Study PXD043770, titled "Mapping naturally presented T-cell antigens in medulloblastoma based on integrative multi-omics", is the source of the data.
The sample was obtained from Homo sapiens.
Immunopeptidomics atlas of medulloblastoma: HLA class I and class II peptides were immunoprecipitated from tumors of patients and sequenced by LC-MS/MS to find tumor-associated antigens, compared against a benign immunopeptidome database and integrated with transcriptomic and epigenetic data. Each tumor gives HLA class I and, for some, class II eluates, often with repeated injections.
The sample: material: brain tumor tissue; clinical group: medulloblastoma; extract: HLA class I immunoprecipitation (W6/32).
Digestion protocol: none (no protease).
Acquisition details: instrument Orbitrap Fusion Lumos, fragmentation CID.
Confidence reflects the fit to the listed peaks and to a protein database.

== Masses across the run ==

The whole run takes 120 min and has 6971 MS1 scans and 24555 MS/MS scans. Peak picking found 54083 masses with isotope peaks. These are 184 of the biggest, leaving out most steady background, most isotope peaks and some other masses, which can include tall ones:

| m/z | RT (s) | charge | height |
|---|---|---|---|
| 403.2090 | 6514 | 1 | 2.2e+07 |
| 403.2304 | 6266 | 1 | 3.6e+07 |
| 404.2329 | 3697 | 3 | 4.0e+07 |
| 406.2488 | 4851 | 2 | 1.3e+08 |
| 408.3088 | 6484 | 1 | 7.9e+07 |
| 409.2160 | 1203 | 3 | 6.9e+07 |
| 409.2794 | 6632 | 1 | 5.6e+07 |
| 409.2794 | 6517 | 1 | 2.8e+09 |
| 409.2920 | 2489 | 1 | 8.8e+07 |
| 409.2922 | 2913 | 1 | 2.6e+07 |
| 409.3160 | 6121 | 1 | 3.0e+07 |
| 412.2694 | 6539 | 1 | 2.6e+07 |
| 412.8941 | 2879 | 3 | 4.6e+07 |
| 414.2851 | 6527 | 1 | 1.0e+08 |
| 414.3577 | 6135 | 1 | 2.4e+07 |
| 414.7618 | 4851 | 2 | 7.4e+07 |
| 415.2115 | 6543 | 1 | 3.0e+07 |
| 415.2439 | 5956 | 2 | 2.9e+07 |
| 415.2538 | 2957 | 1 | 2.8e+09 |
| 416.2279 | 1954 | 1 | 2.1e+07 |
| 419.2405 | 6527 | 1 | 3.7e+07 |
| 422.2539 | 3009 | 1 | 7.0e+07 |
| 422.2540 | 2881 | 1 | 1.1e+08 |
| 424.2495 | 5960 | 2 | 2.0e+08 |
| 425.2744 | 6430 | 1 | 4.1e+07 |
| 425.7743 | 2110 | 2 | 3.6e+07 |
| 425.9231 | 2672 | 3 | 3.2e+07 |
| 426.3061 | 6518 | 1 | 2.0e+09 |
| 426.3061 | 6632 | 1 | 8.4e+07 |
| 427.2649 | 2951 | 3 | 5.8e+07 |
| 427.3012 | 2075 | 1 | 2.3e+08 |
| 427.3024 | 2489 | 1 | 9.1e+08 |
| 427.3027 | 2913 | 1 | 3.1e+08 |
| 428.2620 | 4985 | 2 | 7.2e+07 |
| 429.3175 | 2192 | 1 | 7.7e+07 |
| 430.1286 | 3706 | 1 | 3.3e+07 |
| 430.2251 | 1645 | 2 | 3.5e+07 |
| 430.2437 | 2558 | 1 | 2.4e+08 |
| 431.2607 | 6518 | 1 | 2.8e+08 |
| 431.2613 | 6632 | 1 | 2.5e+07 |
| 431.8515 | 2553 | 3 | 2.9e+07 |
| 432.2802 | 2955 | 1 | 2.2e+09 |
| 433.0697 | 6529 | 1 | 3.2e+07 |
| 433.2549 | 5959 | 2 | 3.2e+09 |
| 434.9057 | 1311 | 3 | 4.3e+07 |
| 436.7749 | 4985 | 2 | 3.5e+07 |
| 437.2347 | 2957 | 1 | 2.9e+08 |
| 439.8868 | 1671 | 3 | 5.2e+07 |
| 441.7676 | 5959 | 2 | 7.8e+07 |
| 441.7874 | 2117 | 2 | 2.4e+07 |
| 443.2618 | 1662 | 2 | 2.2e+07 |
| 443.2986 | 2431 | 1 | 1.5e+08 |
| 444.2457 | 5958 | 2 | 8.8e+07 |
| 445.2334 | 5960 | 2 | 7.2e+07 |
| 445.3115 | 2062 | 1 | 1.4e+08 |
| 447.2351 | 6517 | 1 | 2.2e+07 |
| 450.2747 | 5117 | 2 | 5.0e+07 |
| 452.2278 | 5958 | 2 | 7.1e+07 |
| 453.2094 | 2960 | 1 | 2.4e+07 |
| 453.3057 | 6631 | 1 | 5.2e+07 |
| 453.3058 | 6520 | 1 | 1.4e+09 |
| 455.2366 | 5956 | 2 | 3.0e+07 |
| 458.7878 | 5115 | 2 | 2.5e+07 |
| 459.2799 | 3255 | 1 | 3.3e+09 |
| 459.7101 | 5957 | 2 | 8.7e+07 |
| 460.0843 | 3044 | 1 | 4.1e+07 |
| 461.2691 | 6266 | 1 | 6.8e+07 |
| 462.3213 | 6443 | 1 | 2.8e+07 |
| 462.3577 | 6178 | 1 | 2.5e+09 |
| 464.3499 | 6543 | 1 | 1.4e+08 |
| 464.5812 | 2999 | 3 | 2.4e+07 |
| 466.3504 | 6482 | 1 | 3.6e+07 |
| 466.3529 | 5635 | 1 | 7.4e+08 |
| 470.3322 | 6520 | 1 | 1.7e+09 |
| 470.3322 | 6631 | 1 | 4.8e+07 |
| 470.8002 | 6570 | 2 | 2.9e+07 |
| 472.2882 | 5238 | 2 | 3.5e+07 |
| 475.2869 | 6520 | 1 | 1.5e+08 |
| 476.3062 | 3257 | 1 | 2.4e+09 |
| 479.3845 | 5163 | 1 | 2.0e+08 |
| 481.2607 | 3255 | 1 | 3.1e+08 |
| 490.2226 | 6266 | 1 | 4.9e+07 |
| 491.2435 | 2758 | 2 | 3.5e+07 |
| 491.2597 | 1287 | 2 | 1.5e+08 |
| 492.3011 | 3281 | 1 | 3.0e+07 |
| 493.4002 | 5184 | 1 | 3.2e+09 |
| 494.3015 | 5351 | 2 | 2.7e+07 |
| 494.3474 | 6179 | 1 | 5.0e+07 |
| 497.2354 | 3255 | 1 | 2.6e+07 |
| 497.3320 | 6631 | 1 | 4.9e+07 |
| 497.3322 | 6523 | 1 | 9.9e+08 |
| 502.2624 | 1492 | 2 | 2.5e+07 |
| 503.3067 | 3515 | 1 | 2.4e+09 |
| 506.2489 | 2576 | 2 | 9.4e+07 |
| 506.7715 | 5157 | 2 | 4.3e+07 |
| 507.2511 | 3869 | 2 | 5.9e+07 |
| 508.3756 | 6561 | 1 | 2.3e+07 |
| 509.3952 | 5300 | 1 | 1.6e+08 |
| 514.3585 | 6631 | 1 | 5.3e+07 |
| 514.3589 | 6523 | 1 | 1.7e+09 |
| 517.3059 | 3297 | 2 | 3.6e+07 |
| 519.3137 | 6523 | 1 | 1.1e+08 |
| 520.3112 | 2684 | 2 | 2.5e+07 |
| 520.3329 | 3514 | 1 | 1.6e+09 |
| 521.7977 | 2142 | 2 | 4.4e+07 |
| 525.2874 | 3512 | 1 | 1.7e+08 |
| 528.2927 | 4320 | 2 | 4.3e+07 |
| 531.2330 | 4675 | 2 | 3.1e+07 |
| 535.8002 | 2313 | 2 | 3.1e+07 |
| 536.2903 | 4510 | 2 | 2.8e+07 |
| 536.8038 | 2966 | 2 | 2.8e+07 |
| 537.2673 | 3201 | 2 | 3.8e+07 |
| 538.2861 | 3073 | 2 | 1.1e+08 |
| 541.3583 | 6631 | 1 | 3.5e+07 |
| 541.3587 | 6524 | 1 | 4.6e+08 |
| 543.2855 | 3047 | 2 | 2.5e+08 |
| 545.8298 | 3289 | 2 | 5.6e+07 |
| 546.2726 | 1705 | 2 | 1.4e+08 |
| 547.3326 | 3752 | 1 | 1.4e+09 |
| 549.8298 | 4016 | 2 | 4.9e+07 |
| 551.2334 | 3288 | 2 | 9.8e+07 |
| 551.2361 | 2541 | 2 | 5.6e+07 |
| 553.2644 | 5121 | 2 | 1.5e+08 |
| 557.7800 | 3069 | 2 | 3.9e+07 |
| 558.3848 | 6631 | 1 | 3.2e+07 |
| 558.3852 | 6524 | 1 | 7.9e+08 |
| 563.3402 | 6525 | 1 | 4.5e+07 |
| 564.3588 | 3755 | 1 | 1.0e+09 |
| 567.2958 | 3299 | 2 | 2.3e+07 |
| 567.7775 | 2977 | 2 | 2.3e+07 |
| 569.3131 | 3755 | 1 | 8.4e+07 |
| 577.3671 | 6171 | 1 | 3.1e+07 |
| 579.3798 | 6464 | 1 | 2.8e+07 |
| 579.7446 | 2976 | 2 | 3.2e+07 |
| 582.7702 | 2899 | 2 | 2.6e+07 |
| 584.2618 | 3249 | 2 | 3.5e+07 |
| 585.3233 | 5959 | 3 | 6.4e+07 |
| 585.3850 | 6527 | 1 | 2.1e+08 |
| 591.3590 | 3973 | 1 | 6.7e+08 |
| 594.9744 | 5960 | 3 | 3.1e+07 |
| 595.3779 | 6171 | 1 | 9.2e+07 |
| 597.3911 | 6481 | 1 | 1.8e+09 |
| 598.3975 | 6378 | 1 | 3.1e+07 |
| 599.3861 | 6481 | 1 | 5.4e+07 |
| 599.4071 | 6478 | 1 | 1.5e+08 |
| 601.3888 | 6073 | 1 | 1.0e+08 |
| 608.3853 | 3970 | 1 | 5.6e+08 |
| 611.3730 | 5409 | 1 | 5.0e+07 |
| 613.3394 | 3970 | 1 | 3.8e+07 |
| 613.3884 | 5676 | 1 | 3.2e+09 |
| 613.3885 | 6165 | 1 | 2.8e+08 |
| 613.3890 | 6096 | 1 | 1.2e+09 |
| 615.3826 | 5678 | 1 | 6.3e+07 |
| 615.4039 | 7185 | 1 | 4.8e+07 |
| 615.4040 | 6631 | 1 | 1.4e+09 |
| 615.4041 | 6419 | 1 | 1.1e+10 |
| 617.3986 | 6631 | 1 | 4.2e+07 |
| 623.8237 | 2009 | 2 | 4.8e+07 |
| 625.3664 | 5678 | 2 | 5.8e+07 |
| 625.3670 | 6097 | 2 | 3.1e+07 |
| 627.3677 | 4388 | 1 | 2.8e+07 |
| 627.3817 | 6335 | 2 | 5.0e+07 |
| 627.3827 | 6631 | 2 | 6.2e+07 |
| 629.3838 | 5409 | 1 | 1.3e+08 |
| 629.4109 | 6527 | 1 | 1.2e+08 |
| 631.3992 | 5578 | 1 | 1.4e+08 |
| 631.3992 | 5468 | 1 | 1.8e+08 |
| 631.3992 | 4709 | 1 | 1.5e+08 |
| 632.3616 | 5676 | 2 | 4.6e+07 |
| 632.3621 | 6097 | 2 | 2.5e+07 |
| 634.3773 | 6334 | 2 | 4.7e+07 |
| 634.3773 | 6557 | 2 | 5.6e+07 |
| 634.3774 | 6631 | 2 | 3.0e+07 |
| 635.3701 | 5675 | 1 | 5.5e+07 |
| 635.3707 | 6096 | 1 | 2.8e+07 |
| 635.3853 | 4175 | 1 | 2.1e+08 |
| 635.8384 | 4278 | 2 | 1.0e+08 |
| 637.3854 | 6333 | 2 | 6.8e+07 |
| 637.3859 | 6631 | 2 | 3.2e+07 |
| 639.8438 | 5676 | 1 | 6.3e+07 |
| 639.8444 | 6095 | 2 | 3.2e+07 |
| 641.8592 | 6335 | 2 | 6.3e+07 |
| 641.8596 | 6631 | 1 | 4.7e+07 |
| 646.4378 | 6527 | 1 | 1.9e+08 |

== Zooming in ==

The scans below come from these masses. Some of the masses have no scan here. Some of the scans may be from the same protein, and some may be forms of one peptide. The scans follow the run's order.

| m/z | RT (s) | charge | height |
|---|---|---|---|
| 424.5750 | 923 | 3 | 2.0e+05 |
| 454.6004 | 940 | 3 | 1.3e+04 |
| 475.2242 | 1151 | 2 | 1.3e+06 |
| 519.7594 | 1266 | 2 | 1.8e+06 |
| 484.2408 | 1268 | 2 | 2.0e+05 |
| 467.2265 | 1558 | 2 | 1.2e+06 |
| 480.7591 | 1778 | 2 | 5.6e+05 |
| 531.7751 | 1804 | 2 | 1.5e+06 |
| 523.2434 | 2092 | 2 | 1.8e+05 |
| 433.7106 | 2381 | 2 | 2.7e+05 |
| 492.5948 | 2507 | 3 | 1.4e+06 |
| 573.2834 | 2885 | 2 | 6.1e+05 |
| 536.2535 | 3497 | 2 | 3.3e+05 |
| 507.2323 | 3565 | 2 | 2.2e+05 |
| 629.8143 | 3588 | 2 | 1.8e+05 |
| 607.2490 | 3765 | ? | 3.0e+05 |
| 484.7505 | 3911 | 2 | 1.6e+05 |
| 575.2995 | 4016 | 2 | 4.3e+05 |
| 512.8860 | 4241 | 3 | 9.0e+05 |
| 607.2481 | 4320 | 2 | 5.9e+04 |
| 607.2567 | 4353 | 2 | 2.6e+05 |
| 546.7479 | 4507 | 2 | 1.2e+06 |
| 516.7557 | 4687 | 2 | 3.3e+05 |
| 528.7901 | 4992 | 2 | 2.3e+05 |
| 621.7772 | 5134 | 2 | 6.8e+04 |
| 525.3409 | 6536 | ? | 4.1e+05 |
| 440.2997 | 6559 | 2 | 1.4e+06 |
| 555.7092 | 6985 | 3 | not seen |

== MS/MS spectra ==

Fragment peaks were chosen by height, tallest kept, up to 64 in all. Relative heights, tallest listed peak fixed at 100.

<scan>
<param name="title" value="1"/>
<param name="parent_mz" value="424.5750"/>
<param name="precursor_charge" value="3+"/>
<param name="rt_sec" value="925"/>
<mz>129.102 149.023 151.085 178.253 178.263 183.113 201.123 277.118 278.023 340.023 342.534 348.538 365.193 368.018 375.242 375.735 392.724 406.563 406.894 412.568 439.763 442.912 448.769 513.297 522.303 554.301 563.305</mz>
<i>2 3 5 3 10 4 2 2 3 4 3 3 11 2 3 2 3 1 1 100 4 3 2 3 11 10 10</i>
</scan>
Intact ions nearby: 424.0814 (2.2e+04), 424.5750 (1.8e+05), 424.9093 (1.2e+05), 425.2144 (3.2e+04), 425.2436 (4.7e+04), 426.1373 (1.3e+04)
What each peak is: 522.303 y8 2+; 563.305 b9 2+; 554.301 b9-H2O 2+; 439.763 y7-H2O 2+; 348.538 y8 3+; 513.297 y8-H2O 2+; 375.735 y6-NH3 2+; 448.769 y7 2+; 129.102 y1-H2O; 201.123 a2
Peptide call: EVFEQKHVKK [90%]
Protein: Mitochondrial tRNA-specific 2-thiouridylase 1 (TRMU, O75648)

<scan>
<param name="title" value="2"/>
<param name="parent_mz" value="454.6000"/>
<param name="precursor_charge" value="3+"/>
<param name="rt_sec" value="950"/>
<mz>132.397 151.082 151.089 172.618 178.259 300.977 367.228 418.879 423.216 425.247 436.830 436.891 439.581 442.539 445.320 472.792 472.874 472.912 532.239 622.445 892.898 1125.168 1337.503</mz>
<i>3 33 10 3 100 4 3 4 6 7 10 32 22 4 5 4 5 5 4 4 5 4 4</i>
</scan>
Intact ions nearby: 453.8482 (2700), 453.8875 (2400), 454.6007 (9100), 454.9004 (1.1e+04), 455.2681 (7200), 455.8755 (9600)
What each peak is: no assignments
Peptide call: no confident match

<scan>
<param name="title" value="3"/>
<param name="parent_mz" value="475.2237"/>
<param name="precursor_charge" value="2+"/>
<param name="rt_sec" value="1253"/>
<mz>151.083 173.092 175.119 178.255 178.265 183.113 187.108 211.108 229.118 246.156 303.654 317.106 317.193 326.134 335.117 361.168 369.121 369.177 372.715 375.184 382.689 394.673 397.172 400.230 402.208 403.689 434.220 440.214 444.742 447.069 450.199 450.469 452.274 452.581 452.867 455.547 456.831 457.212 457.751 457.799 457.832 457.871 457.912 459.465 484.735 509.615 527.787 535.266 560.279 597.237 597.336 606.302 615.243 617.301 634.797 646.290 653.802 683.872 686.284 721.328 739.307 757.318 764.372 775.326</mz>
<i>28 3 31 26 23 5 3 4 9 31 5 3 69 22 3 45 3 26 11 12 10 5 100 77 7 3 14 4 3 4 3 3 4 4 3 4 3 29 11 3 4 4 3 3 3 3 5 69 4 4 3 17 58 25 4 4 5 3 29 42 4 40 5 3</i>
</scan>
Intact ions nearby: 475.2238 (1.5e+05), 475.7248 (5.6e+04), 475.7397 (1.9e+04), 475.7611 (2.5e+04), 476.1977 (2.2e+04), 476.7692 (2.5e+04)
What each peak is: 397.172 b4-H2O; 400.230 y4-CH4SO; 317.193 y3; 535.266 y5; 615.243 b6-H2O; 361.168 y7 2+; 721.328 y7; 757.318 b8-H2O; 246.156 y2; 175.119 y1; 686.284 b7-H2O; 326.134 b3-H2O; 606.302 y6; 229.118 b2; 303.654 y6 2+; 211.108 b2-H2O; 775.326 b8
Peptide call: EVDAAM(ox)AAR [99%]
Protein: Heterogeneous nuclear ribonucleoproteins A2/B1 (HNRNPA2B1, P22626)

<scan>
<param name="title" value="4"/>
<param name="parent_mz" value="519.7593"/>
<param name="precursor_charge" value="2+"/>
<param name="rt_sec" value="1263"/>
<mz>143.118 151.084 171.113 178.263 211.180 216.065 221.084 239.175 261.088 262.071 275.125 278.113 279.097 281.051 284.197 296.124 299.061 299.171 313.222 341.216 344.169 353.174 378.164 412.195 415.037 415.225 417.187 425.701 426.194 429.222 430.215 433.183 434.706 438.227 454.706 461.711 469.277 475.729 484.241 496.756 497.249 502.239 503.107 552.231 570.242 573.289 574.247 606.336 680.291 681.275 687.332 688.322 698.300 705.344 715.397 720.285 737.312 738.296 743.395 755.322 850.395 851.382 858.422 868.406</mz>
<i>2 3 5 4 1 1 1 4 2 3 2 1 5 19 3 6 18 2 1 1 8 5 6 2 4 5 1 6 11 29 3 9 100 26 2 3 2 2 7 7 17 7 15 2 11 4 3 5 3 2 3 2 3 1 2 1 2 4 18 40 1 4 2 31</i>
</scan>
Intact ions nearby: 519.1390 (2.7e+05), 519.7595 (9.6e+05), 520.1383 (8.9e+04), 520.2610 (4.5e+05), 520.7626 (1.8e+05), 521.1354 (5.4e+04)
What each peak is: 434.706 y7 2+; 755.322 y6; 868.406 y7; 429.222 b8 2+; 743.395 b7; 426.194 y7-NH3 2+; 570.242 y4; 433.183 y3; 484.241 y8 2+; 378.164 y6 2+; 296.124 y2; 171.113 b2; 606.336 b6; 279.097 y2-NH3; 738.296 y6-NH3; 851.382 y7-NH3; 284.197 b3; 698.300 y5; 681.275 y5-NH3; 275.125 internal HH; 143.118 a2; 299.171 internal LGQ; 475.729 y8-NH3 2+; 552.231 y4-H2O; 715.397 a7; 469.277 b5; 341.216 b4; 313.222 a4; 278.113 y2-H2O
Peptide call: AVLGQHHNY [99%]
Protein: Lymphocyte antigen 6 complex locus protein G6f (LY6G6F, Q5SQ64)

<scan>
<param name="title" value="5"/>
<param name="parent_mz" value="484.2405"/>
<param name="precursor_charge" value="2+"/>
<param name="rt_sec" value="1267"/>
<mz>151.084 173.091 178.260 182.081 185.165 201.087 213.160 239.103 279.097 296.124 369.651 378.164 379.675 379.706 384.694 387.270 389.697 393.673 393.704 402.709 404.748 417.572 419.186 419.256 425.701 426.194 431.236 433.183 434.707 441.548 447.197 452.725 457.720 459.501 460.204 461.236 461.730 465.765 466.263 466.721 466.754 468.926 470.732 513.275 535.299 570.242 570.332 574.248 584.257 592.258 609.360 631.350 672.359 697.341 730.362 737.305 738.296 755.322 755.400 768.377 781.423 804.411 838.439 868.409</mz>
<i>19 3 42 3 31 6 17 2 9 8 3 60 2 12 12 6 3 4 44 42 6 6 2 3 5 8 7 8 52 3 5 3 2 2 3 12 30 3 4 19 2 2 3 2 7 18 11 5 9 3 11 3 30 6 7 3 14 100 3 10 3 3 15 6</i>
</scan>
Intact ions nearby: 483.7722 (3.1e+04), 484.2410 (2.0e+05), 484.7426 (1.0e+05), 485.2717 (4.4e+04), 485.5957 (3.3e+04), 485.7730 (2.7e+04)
Relative to scan 4, the neutral mass is about 71.04 Da lighter. Recurring here: that scan's y2, y3, y4, y6, y6 2+, y7 and y7 2+. Shifted by that mass, divided by the ion's charge: scan 4's b3 to 213.160 (b2 here), b6 to 535.299 (b5 here), b7 to 672.359 (b6 here), b8 2+ to 393.704 (b7 2+ here).
What each peak is: 755.322 y6; 378.164 y6 2+; 434.707 y7 2+; 393.704 b7 2+; 185.165 a2; 672.359 b6; 570.242 y4; 213.160 b2; 738.296 y6-NH3; 279.097 y2-NH3; 433.183 y3; 296.124 y2; 426.194 y7-NH3 2+; 535.299 b5; 868.409 y7; 460.204 internal GQHH; 182.081 y1; 369.651 y6-NH3 2+
Peptide call: VLGQHHNY [99%]
Protein: Lymphocyte antigen 6 complex locus protein G6f (LY6G6F, Q5SQ64)
Looks chimeric with: AEALHAHGY (2+, m/z 484.73): 201.087 b2; 239.103 y2; 447.197 y4; 584.257 y5; 697.341 y6; 730.362 b7; 768.377 y7

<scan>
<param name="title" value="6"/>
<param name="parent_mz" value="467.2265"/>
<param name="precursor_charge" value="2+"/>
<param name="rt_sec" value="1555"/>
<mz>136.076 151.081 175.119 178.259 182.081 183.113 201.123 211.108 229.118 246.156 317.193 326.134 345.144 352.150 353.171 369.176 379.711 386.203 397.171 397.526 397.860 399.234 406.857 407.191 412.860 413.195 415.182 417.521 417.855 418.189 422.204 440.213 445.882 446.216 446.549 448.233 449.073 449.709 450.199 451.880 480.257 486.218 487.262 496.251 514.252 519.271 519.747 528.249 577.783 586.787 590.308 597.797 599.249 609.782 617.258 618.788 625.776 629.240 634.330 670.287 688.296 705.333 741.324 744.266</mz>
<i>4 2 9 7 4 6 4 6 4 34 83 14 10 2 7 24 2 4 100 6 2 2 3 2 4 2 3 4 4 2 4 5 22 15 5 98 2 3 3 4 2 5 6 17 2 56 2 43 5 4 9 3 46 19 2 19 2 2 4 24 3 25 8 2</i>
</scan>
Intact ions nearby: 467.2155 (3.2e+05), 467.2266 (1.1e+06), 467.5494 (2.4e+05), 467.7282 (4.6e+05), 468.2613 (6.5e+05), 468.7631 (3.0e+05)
Against scan 3, this peptide measures about 15.99 Da lighter. Recurring here: scan 3's b2, y1, y2 and y3. Shifted by that mass, divided by the ion's charge: that scan's y5 to 519.271, y6 to 590.308, y7 to 705.333, y7 2+ to 353.171.
What each peak is: 397.171 b4-H2O; 448.233 y4; 317.193 y3; 519.271 y5; 599.249 b6-H2O; 246.156 y2; 705.333 y7; 670.287 b7-H2O; 326.134 b3-H2O; 590.308 y6; 175.119 y1; 741.324 b8-H2O; 353.171 y7 2+; 211.108 b2-H2O; 486.218 b5; 229.118 b2; 201.123 a2; 415.182 b4; 688.296 b7; 617.258 b6
Peptide call: EVDAAMAAR [99%]
Protein: Heterogeneous nuclear ribonucleoproteins A2/B1 (HNRNPA2B1, P22626)

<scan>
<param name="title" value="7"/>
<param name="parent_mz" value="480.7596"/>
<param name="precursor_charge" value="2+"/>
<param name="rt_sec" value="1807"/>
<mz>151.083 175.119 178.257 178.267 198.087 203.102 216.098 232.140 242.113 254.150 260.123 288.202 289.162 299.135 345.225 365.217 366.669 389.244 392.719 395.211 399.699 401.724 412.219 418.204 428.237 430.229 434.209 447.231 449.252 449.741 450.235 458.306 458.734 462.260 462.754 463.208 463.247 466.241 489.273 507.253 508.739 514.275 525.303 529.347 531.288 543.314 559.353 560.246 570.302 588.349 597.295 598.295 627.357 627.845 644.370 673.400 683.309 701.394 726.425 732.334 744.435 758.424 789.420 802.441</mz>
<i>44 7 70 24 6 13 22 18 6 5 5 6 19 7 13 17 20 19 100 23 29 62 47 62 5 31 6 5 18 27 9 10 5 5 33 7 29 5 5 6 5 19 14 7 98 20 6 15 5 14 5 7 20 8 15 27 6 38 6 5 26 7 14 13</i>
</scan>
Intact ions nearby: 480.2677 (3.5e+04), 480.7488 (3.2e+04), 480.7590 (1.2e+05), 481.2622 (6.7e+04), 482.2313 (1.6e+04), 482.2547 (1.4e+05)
What each peak is: 392.719 y7-H2O 2+; 531.288 y4; 418.204 y3; 401.724 y7 2+; 412.219 b5-H2O; 701.394 y6; 430.229 b5; 543.314 b6; 289.162 y2; 644.370 y5; 525.303 b6-H2O; 802.441 y7; 175.119 y1; 299.135 b4-H2O; 242.113 b3-H2O; 260.123 b3; 428.237 y8-H2O 2+
Peptide call: SATGLIENR [99%]
Protein: Actin-binding protein WASF1 (WASF1, Q92558)

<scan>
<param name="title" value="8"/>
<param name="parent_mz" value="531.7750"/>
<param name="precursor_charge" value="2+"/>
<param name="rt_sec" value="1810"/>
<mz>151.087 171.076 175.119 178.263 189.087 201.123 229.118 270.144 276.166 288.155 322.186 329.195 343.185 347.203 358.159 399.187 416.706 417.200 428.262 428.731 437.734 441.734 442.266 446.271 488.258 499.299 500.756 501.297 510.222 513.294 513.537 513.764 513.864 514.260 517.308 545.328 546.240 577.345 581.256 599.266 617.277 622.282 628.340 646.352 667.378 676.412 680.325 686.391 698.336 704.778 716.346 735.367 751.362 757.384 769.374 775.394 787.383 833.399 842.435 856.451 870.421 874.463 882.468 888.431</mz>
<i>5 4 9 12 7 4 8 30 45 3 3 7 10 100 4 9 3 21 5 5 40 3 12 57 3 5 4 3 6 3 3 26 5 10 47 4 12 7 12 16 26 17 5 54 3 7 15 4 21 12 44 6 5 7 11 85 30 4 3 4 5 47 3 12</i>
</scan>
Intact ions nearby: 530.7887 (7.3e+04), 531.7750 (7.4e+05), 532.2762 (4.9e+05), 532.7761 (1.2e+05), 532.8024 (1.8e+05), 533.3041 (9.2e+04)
What each peak is: 347.203 y3; 775.394 y7; 446.271 y4; 646.352 y6; 874.463 y8; 517.308 y5; 276.166 y2; 716.346 b7; 437.734 y8 2+; 787.383 b8; 270.144 b3-H2O; 617.277 b6; 417.200 b4; 698.336 b7-H2O; 599.266 b6-H2O; 546.240 b5; 888.431 b9; 769.374 b8-H2O; 399.187 b4-H2O; 175.119 y1; 229.118 internal VE; 189.087 b2; 757.384 y7-H2O; 329.195 y3-H2O; 870.421 b9-H2O; 428.262 y4-H2O; 628.340 y6-H2O; 428.731 y8-H2O 2+; 499.299 y5-H2O; 201.123 internal TV; 358.159 internal VEE; 856.451 y8-H2O; 171.076 b2-H2O; 488.258 y9 2+; 288.155 b3
Peptide call: STVEEAVATR [99%]
Protein: Apoptotic chromatin condensation inducer in the nucleus (ACIN1, Q9UKV3)

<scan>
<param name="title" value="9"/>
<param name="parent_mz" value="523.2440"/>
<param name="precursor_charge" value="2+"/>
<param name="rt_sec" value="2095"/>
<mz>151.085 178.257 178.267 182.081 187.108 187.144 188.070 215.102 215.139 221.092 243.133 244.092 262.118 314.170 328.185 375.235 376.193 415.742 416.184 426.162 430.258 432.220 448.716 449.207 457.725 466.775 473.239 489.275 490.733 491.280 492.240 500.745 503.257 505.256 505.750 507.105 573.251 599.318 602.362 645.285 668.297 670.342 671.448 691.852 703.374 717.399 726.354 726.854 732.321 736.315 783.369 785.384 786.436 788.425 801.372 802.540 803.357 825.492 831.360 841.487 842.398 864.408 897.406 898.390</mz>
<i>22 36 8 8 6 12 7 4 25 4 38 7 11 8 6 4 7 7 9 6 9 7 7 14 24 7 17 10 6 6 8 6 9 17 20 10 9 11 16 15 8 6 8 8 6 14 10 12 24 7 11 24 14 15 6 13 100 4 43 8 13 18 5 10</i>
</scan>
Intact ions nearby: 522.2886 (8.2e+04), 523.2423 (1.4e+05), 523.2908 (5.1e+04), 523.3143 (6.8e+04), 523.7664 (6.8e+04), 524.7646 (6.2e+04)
What each peak is: 803.357 y7; 243.133 b2; 215.139 a2; 732.321 y6; 864.408 b8; 473.239 y3; 645.285 y5; 573.251 b6; 182.081 y1; 314.170 b3; 736.315 b7
Peptide call: LEASGDYKY [99%]
Protein: X-ray repair cross-complementing protein 6 (XRCC6, P12956)

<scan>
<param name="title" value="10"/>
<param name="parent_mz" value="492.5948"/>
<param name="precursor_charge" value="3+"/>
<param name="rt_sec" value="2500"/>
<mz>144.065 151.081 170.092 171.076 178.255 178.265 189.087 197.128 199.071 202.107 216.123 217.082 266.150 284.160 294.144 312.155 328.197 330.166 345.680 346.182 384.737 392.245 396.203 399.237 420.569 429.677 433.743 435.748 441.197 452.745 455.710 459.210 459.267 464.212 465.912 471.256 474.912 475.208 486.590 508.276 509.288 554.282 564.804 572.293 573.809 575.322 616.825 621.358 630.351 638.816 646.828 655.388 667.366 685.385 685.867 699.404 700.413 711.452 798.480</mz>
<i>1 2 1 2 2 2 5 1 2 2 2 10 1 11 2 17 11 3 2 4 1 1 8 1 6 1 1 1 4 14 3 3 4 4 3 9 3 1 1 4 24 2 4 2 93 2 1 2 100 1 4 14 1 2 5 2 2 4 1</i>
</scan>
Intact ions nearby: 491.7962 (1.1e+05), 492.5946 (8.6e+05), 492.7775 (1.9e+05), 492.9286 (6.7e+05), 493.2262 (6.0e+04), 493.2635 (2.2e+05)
What each peak is: 630.351 y11 2+; 573.809 y10 2+; 509.288 y9 2+; 312.155 b3-H2O; 452.745 y8 2+; 217.082 b2; 396.203 y7 2+; 420.569 y11 3+; 189.087 a2; 441.197 b4-H2O; 564.804 y10-H2O 2+; 459.210 b4; 330.166 b3; 345.680 y6 2+; 554.282 b5-H2O; 199.071 b2-H2O; 572.293 b5; 575.322 y5; 667.366 b6-H2O; 486.590 precursor-H2O 3+
Peptide call: DTIEIITDRQSGK [98%]
Protein: Heterogeneous nuclear ribonucleoproteins A2/B1 (HNRNPA2B1, P22626)

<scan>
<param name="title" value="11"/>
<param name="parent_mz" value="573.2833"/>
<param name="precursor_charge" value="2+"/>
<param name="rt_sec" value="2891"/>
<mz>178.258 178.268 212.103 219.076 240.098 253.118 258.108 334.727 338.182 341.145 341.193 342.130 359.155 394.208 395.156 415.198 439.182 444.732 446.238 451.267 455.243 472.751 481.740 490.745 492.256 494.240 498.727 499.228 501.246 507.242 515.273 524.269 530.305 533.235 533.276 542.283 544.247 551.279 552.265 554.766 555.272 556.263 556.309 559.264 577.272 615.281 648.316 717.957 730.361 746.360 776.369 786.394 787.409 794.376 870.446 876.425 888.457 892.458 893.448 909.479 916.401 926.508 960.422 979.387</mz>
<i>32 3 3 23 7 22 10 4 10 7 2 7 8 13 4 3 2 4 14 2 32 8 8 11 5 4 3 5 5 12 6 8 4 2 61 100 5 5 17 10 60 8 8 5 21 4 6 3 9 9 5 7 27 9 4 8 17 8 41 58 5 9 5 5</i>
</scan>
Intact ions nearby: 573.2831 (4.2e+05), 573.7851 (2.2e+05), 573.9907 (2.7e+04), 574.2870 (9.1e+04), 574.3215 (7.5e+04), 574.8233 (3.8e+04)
What each peak is: 893.448 b8; 253.118 y2; 888.457 y8; 490.745 b9 2+; 258.108 b2; 794.376 b7; 481.740 b9-H2O 2+; 876.425 b8-NH3; 240.098 b2-H2O; 776.369 b7-H2O; 870.446 y8-H2O; 444.732 y8 2+
Peptide call: QENHATLVSF [98%]
Protein: Protein SHQ1 homolog (SHQ1, Q6PI26)

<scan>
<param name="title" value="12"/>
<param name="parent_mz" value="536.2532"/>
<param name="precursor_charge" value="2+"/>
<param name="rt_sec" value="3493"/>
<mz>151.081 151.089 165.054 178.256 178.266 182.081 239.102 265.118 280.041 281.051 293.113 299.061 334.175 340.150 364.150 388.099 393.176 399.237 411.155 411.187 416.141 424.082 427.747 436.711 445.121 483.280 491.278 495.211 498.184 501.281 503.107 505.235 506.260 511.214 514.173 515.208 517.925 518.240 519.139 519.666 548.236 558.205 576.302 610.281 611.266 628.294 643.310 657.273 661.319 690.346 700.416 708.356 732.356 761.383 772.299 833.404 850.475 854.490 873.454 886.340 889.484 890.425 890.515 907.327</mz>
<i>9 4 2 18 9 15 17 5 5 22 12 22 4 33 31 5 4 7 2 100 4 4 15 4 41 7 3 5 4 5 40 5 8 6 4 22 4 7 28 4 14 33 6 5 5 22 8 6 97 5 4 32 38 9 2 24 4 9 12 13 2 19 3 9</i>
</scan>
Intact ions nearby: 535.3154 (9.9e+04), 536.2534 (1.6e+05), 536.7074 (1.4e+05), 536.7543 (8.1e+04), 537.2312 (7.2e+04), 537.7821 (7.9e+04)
What each peak is: 411.187 y4; 661.319 b6; 732.356 b7; 340.150 y3; 708.356 y7; 364.150 b3; 833.404 b8; 890.425 b9; 239.102 y2; 182.081 y1; 548.236 b5; 293.113 b2; 761.383 y8-H2O; 643.310 b6-H2O; 506.260 y5-H2O; 690.346 y7-H2O; 265.118 a2; 393.176 y4-H2O
Peptide call: YEAPSLATGY [99%]
Protein: Proteasome subunit beta type-4 (PSMB4, P28070)

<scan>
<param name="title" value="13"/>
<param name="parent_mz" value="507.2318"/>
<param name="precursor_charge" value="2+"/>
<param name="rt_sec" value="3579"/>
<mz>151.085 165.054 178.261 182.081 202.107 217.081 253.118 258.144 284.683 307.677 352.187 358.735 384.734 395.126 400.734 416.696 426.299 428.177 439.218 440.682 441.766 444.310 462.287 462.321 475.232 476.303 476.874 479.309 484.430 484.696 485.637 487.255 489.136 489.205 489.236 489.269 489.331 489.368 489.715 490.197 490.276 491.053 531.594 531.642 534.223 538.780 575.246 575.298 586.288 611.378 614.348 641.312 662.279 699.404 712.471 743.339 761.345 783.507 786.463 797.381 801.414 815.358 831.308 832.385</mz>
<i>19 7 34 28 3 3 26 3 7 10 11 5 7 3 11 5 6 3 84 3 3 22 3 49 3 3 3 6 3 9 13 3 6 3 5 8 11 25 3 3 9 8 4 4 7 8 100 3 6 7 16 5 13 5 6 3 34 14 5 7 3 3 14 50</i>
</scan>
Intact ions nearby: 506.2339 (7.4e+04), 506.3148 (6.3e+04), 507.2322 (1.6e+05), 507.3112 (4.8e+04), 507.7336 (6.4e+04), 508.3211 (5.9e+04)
What each peak is: 575.246 b5; 439.218 y4; 832.385 b8; 761.345 b7; 182.081 y1; 253.118 y2; 662.279 b6; 352.187 y3; 797.381 y7; 586.288 y5; 217.081 b2; 428.177 b4; 743.339 b7-H2O; 815.358 b8-NH3; 258.144 internal SVA
Peptide call: SEPNFSVAY [99%]
Protein: Eukaryotic translation initiation factor 4 gamma 1 (EIF4G1, Q04637)

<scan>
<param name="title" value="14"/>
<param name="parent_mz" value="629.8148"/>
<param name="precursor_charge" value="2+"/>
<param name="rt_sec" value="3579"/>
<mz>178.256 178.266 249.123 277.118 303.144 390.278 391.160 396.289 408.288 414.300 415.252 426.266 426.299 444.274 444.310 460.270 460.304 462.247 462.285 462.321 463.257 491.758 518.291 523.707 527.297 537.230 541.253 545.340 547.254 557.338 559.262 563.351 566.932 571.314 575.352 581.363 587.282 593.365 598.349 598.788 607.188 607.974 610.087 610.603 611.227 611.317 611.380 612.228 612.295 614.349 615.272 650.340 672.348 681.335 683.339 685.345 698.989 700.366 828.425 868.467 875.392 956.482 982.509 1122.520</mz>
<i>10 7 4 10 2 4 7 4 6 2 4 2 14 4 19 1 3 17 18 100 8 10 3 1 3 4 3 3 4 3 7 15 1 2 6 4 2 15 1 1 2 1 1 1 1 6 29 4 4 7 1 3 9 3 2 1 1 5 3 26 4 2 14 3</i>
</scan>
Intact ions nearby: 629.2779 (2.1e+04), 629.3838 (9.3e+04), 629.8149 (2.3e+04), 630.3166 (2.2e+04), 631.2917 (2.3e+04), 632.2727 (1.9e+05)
What each peak is: 868.467 y7; 982.509 y8; 491.758 y8 2+; 277.118 b2; 672.348 y5; 559.262 y4; 391.160 b3; 700.366 b6; 249.123 a2; 828.425 b7; 541.253 y4-H2O; 587.282 b5; 683.339 b6-NH3; 303.144 y2; 956.482 b8
Peptide call: FENPVLQQHF [99%]
Protein: X-ray repair cross-complementing protein 6 (XRCC6, P12956)

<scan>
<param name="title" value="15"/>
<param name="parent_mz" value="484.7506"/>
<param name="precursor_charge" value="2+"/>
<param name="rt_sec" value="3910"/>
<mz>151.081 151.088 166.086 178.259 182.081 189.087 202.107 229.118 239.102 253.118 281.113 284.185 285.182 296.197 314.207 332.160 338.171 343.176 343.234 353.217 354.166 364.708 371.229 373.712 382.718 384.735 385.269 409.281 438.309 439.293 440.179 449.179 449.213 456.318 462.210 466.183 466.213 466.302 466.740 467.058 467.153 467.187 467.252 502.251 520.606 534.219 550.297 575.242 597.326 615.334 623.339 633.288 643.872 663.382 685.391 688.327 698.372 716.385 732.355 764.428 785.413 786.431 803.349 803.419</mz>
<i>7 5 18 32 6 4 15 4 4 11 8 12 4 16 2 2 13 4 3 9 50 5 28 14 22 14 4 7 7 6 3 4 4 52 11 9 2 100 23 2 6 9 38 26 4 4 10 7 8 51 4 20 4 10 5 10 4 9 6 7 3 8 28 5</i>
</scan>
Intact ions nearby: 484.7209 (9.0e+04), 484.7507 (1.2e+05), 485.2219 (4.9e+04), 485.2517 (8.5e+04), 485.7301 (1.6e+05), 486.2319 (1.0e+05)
What each peak is: 615.334 b6; 354.166 y3; 467.252 y4; 502.251 b5; 166.086 y1; 296.197 internal VLT-H2O; 253.118 y2; 716.385 b7; 597.326 b6-H2O; 803.419 b8; 229.118 b2; 698.372 b7-H2O; 314.207 internal VLT
Peptide call: VESSVLTSF [99%]
Protein: Anaphase-promoting complex subunit 4 (ANAPC4, Q9UJX5)
Looks chimeric with: AEFDAVVGY (2+, m/z 485.73): 182.081 y1; 239.102 y2; 338.171 y3; 534.219 b5; 633.288 b6; 732.355 b7

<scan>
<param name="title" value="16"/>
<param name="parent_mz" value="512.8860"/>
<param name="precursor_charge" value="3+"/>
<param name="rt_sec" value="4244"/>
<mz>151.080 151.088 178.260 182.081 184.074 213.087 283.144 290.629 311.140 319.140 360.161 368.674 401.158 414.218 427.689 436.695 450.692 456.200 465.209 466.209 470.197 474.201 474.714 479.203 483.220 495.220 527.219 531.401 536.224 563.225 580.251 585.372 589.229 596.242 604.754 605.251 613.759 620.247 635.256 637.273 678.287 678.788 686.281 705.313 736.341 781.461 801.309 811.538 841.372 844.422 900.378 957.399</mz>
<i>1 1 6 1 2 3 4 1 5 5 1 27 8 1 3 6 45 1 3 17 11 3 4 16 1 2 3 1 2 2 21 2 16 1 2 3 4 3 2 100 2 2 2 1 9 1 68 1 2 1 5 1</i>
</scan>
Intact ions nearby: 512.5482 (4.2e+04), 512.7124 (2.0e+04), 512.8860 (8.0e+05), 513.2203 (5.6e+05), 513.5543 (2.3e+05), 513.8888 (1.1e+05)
What each peak is: 637.273 y5; 801.309 b6; 368.674 y6 2+; 580.251 y4; 466.209 y3; 589.229 b4; 736.341 y6; 319.140 y2; 311.140 b2; 900.378 b7; 474.714 y8 2+; 613.759 y10 2+; 283.144 a2; 213.087 internal DP; 620.247 y5-NH3; 474.201 b3; 605.251 y10-NH3 2+; 563.225 y4-NH3; 604.754 y10-H2O 2+; 678.788 b11 2+ 13C; 686.281 b5; 678.287 b11 2+; 182.081 y1; 290.629 y4 2+; 360.161 y6-NH3 2+; 483.220 internal PDVGN; 957.399 b8; 456.200 internal GNFH
Peptide call: YFYDPDVGNFHY [99%]
Protein: Histone deacetylase 3 (HDAC3, O15379)

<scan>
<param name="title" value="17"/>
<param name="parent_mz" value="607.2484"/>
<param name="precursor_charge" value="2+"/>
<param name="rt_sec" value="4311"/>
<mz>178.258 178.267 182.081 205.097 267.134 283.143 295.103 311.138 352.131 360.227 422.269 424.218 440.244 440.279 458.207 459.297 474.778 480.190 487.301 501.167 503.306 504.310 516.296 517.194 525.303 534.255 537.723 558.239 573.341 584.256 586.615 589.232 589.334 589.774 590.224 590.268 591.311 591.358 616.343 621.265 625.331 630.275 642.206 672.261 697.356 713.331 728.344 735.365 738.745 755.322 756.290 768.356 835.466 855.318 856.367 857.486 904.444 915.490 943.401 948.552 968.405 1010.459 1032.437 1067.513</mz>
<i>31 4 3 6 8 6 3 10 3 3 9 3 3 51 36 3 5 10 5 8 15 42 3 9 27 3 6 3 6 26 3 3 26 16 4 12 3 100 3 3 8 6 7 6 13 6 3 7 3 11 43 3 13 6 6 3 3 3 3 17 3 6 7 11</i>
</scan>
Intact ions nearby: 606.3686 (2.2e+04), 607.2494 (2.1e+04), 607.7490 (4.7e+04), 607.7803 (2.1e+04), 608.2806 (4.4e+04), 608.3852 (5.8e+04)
What each peak is: 756.290 y7; 458.207 b3; 311.138 b2; 501.167 y4; 713.331 b6; 283.143 a2; 182.081 y1
Peptide call: YFFPGTGDM(ox)Y [90%]
Protein: Histone deacetylase 3 (HDAC3, O15379)

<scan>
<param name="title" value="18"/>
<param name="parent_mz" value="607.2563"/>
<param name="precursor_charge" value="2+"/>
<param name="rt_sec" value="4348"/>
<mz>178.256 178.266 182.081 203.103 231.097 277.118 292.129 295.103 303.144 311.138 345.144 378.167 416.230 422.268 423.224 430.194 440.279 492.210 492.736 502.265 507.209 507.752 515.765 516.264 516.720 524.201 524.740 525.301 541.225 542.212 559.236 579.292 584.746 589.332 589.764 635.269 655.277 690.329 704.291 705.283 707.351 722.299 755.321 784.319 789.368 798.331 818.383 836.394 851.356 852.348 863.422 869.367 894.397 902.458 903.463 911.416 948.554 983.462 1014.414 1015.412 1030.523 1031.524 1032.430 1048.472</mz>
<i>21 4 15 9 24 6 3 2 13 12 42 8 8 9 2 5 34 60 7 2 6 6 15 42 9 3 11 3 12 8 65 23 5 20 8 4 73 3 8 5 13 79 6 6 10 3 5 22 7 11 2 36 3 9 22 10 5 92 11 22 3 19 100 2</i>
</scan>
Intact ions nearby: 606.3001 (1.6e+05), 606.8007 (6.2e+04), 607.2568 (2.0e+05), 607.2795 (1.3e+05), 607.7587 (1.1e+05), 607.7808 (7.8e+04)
What each peak is: 1032.430 b8; 722.299 b6; 655.277 y4; 559.236 b5; 492.210 y3; 345.144 y2; 869.367 b7; 1015.412 b8-NH3; 182.081 y1; 541.225 b5-H2O; 311.138 internal YF; 1014.414 b8-H2O; 852.348 b7-NH3; 542.212 b5-NH3; 704.291 b6-H2O; 851.356 b7-H2O; 784.319 y5; 430.194 b4
Peptide call: SLNDEYFYY [99%]
Protein: F-box/LRR-repeat protein 5 (FBXL5, Q9UKA1)
Looks chimeric with: TEFEQYLHF (2+, m/z 607.28): 231.097 b2; 303.144 y2; 378.167 b3; 416.230 y3; 507.209 b4; 579.292 y4; 635.269 b5; 707.351 y5; 798.331 b6; 836.394 y6; 911.416 b7; 983.462 y7; 1048.472 b8

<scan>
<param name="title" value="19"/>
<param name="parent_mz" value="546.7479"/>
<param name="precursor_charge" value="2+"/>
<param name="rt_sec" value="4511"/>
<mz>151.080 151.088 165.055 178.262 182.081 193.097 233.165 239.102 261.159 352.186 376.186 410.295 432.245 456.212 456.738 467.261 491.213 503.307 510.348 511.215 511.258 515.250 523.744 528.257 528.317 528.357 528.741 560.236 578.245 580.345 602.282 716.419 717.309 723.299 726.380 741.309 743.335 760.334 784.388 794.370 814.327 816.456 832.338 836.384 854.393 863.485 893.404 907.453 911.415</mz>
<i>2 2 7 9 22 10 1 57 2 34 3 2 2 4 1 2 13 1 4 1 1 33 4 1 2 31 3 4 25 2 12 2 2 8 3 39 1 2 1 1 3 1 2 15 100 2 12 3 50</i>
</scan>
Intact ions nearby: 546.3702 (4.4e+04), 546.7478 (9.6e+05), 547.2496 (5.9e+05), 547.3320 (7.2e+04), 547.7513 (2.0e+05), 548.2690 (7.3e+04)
What each peak is: 854.393 b7; 239.102 y2; 911.415 b8; 741.309 b6; 352.186 y3; 515.250 y4; 578.245 b5; 182.081 y1; 836.384 b7-H2O; 491.213 b4; 602.282 y5; 893.404 b8-H2O; 723.299 b6-H2O; 560.236 b5-H2O; 376.186 b3; 814.327 y7-H2O; 832.338 y7; 717.309 y6; 261.159 b2; 233.165 a2
Peptide call: IFDDSYLGY [99%]
Protein: Integrin alpha-V (ITGAV, P06756)

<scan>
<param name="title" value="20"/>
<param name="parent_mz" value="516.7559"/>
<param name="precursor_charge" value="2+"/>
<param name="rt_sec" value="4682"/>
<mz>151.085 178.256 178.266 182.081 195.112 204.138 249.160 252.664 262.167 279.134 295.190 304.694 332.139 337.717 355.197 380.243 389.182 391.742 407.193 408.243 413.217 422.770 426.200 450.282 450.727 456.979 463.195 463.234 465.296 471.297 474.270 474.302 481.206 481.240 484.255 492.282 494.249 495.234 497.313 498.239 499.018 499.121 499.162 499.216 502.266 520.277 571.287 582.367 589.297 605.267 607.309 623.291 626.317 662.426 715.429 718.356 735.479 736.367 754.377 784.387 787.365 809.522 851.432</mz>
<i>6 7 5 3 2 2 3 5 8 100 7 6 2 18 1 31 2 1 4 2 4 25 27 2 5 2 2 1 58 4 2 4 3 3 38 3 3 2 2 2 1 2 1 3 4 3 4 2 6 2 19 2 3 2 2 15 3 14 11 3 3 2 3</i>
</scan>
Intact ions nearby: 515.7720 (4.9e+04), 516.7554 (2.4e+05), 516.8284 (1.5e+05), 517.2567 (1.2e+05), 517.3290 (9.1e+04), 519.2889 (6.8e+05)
What each peak is: 279.134 y2; 426.200 y3; 607.309 b6; 736.367 b7-H2O; 754.377 b7; 589.297 b6-H2O; 502.266 b5-H2O; 492.282 a5; 520.277 b5; 182.081 y1; 851.432 b8
Peptide call: PEPPVSFPY [85%]
Protein: Protein misato homolog 1 (MSTO1, Q9BUK6)

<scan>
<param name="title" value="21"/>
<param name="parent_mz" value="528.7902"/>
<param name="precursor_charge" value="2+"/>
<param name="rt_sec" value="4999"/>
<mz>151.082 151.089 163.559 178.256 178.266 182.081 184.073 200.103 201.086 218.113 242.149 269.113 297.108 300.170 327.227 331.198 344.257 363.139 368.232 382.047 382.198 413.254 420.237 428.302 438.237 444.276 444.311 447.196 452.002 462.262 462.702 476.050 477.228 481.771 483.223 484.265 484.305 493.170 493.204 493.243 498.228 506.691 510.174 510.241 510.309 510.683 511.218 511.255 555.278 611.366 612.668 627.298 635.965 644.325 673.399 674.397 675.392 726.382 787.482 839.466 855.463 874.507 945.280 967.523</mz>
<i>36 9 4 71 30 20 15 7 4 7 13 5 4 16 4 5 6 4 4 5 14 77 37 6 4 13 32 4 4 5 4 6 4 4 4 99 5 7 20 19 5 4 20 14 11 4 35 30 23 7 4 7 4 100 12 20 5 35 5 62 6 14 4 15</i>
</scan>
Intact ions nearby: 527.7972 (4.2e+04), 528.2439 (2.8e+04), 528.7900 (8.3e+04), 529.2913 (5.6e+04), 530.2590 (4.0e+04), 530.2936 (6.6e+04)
What each peak is: 644.325 y6; 413.254 b3; 839.466 b7; 726.382 b6; 555.278 internal PTDIQ; 300.170 b2; 967.523 b8; 510.309 b4; 218.113 y2; 627.298 y6-NH3; 200.103 y2-H2O; 331.198 y3; 201.086 y2-NH3
Peptide call: WLLPTDIQA [99%]
Protein: ATP-dependent RNA helicase DDX1 (DDX1, Q92499)

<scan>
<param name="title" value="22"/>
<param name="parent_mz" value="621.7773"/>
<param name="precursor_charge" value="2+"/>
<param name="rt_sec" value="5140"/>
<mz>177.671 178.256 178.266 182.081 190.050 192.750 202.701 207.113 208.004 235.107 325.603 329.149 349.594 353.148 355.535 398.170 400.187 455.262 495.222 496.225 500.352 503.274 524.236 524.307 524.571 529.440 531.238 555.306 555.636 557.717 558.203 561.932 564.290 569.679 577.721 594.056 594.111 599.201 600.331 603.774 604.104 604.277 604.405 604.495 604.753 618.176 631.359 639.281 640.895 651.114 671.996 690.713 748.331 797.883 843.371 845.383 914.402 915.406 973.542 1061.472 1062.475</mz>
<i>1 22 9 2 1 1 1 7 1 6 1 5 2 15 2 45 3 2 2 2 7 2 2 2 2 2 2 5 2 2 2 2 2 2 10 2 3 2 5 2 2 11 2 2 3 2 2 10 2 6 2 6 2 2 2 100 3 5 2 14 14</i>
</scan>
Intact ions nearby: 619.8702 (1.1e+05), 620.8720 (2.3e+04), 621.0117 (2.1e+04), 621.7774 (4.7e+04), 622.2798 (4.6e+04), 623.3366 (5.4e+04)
What each peak is: 845.383 y8; 398.170 b3; 1061.472 b10; 1062.475 b10 13C; 604.277 y5; 639.281 b6; 207.113 a2; 235.107 b2; 329.149 y2; 914.402 b9; 400.187 y3; 843.371 b8; 182.081 y1; 495.222 b4; 748.331 y7
Peptide call: SFYPGSGFAFY [99%]
Protein: Growth arrest-specific protein 6 (GAS6, Q14393)

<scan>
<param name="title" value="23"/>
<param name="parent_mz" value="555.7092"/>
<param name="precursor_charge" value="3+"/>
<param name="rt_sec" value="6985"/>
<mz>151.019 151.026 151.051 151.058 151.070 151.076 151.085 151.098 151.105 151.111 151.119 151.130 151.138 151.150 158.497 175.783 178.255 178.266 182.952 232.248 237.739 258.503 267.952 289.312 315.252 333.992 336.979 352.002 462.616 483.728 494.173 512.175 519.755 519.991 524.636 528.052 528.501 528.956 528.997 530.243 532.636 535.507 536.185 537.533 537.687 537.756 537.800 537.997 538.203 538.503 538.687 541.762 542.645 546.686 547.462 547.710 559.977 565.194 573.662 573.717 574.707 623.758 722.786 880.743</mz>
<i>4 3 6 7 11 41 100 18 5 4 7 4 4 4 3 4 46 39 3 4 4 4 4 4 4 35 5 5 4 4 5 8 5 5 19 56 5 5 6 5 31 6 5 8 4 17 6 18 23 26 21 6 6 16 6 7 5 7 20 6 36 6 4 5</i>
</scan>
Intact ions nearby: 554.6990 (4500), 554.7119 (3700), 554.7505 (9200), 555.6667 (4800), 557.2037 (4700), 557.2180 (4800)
What each peak is: no assignments
Peptide call: no peptide assigned

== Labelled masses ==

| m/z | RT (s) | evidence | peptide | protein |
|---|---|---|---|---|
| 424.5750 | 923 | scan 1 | EVFEQKHVKK | TRMU |
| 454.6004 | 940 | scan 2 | no label | - |
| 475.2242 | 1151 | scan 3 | EVDAAM(ox)AAR | HNRNPA2B1 |
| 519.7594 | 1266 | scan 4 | AVLGQHHNY | LY6G6F |
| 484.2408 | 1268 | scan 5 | VLGQHHNY | LY6G6F |
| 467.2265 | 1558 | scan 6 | EVDAAMAAR | HNRNPA2B1 |
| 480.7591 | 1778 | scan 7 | SATGLIENR | WASF1 |
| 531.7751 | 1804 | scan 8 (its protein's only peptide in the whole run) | STVEEAVATR | ACIN1 (rests on one peptide) |
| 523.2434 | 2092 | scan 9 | LEASGDYKY | XRCC6 |
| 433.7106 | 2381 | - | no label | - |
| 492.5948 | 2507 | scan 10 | DTIEIITDRQSGK | HNRNPA2B1 |
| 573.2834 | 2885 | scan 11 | QENHATLVSF | SHQ1 |
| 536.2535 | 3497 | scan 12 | YEAPSLATGY | PSMB4 |
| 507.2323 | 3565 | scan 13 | SEPNFSVAY | EIF4G1 |
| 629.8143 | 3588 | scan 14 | FENPVLQQHF | XRCC6 |
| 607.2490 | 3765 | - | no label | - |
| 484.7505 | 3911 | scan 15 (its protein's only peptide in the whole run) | VESSVLTSF | ANAPC4 (rests on one peptide) |
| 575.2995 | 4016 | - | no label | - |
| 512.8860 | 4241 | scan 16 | YFYDPDVGNFHY | HDAC3 |
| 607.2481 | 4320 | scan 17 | YFFPGTGDM(ox)Y | HDAC3 |
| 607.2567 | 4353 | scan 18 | SLNDEYFYY | FBXL5 |
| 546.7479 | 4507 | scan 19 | IFDDSYLGY | ITGAV |
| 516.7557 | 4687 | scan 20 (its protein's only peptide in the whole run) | PEPPVSFPY | MSTO1 (rests on one peptide) |
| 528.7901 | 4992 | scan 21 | WLLPTDIQA | DDX1 |
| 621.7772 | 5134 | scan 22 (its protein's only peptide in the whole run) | SFYPGSGFAFY | GAS6 (rests on one peptide) |
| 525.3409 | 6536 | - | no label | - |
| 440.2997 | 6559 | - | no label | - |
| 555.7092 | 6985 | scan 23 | no label | - |

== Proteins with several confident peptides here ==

- Scans 3, 6 and 10: 2 peptides of Heterogeneous nuclear ribonucleoproteins A2/B1 (HNRNPA2B1, P22626). These scans cover residues 74-82 and 139-151 of its 353 residues.
- Scans 4 and 5: 2 peptides of Lymphocyte antigen 6 complex locus protein G6f (LY6G6F, Q5SQ64). These scans cover residues 107-115 of its 297 residues.
- Scans 9 and 14: 2 peptides of X-ray repair cross-complementing protein 6 (XRCC6, P12956). These scans cover residues 24-32 and 478-487 of its 609 residues.
- Scans 16 and 17: 2 peptides of Histone deacetylase 3 (HDAC3, O15379). These scans cover residues 7-18 and 198-207 of its 428 residues.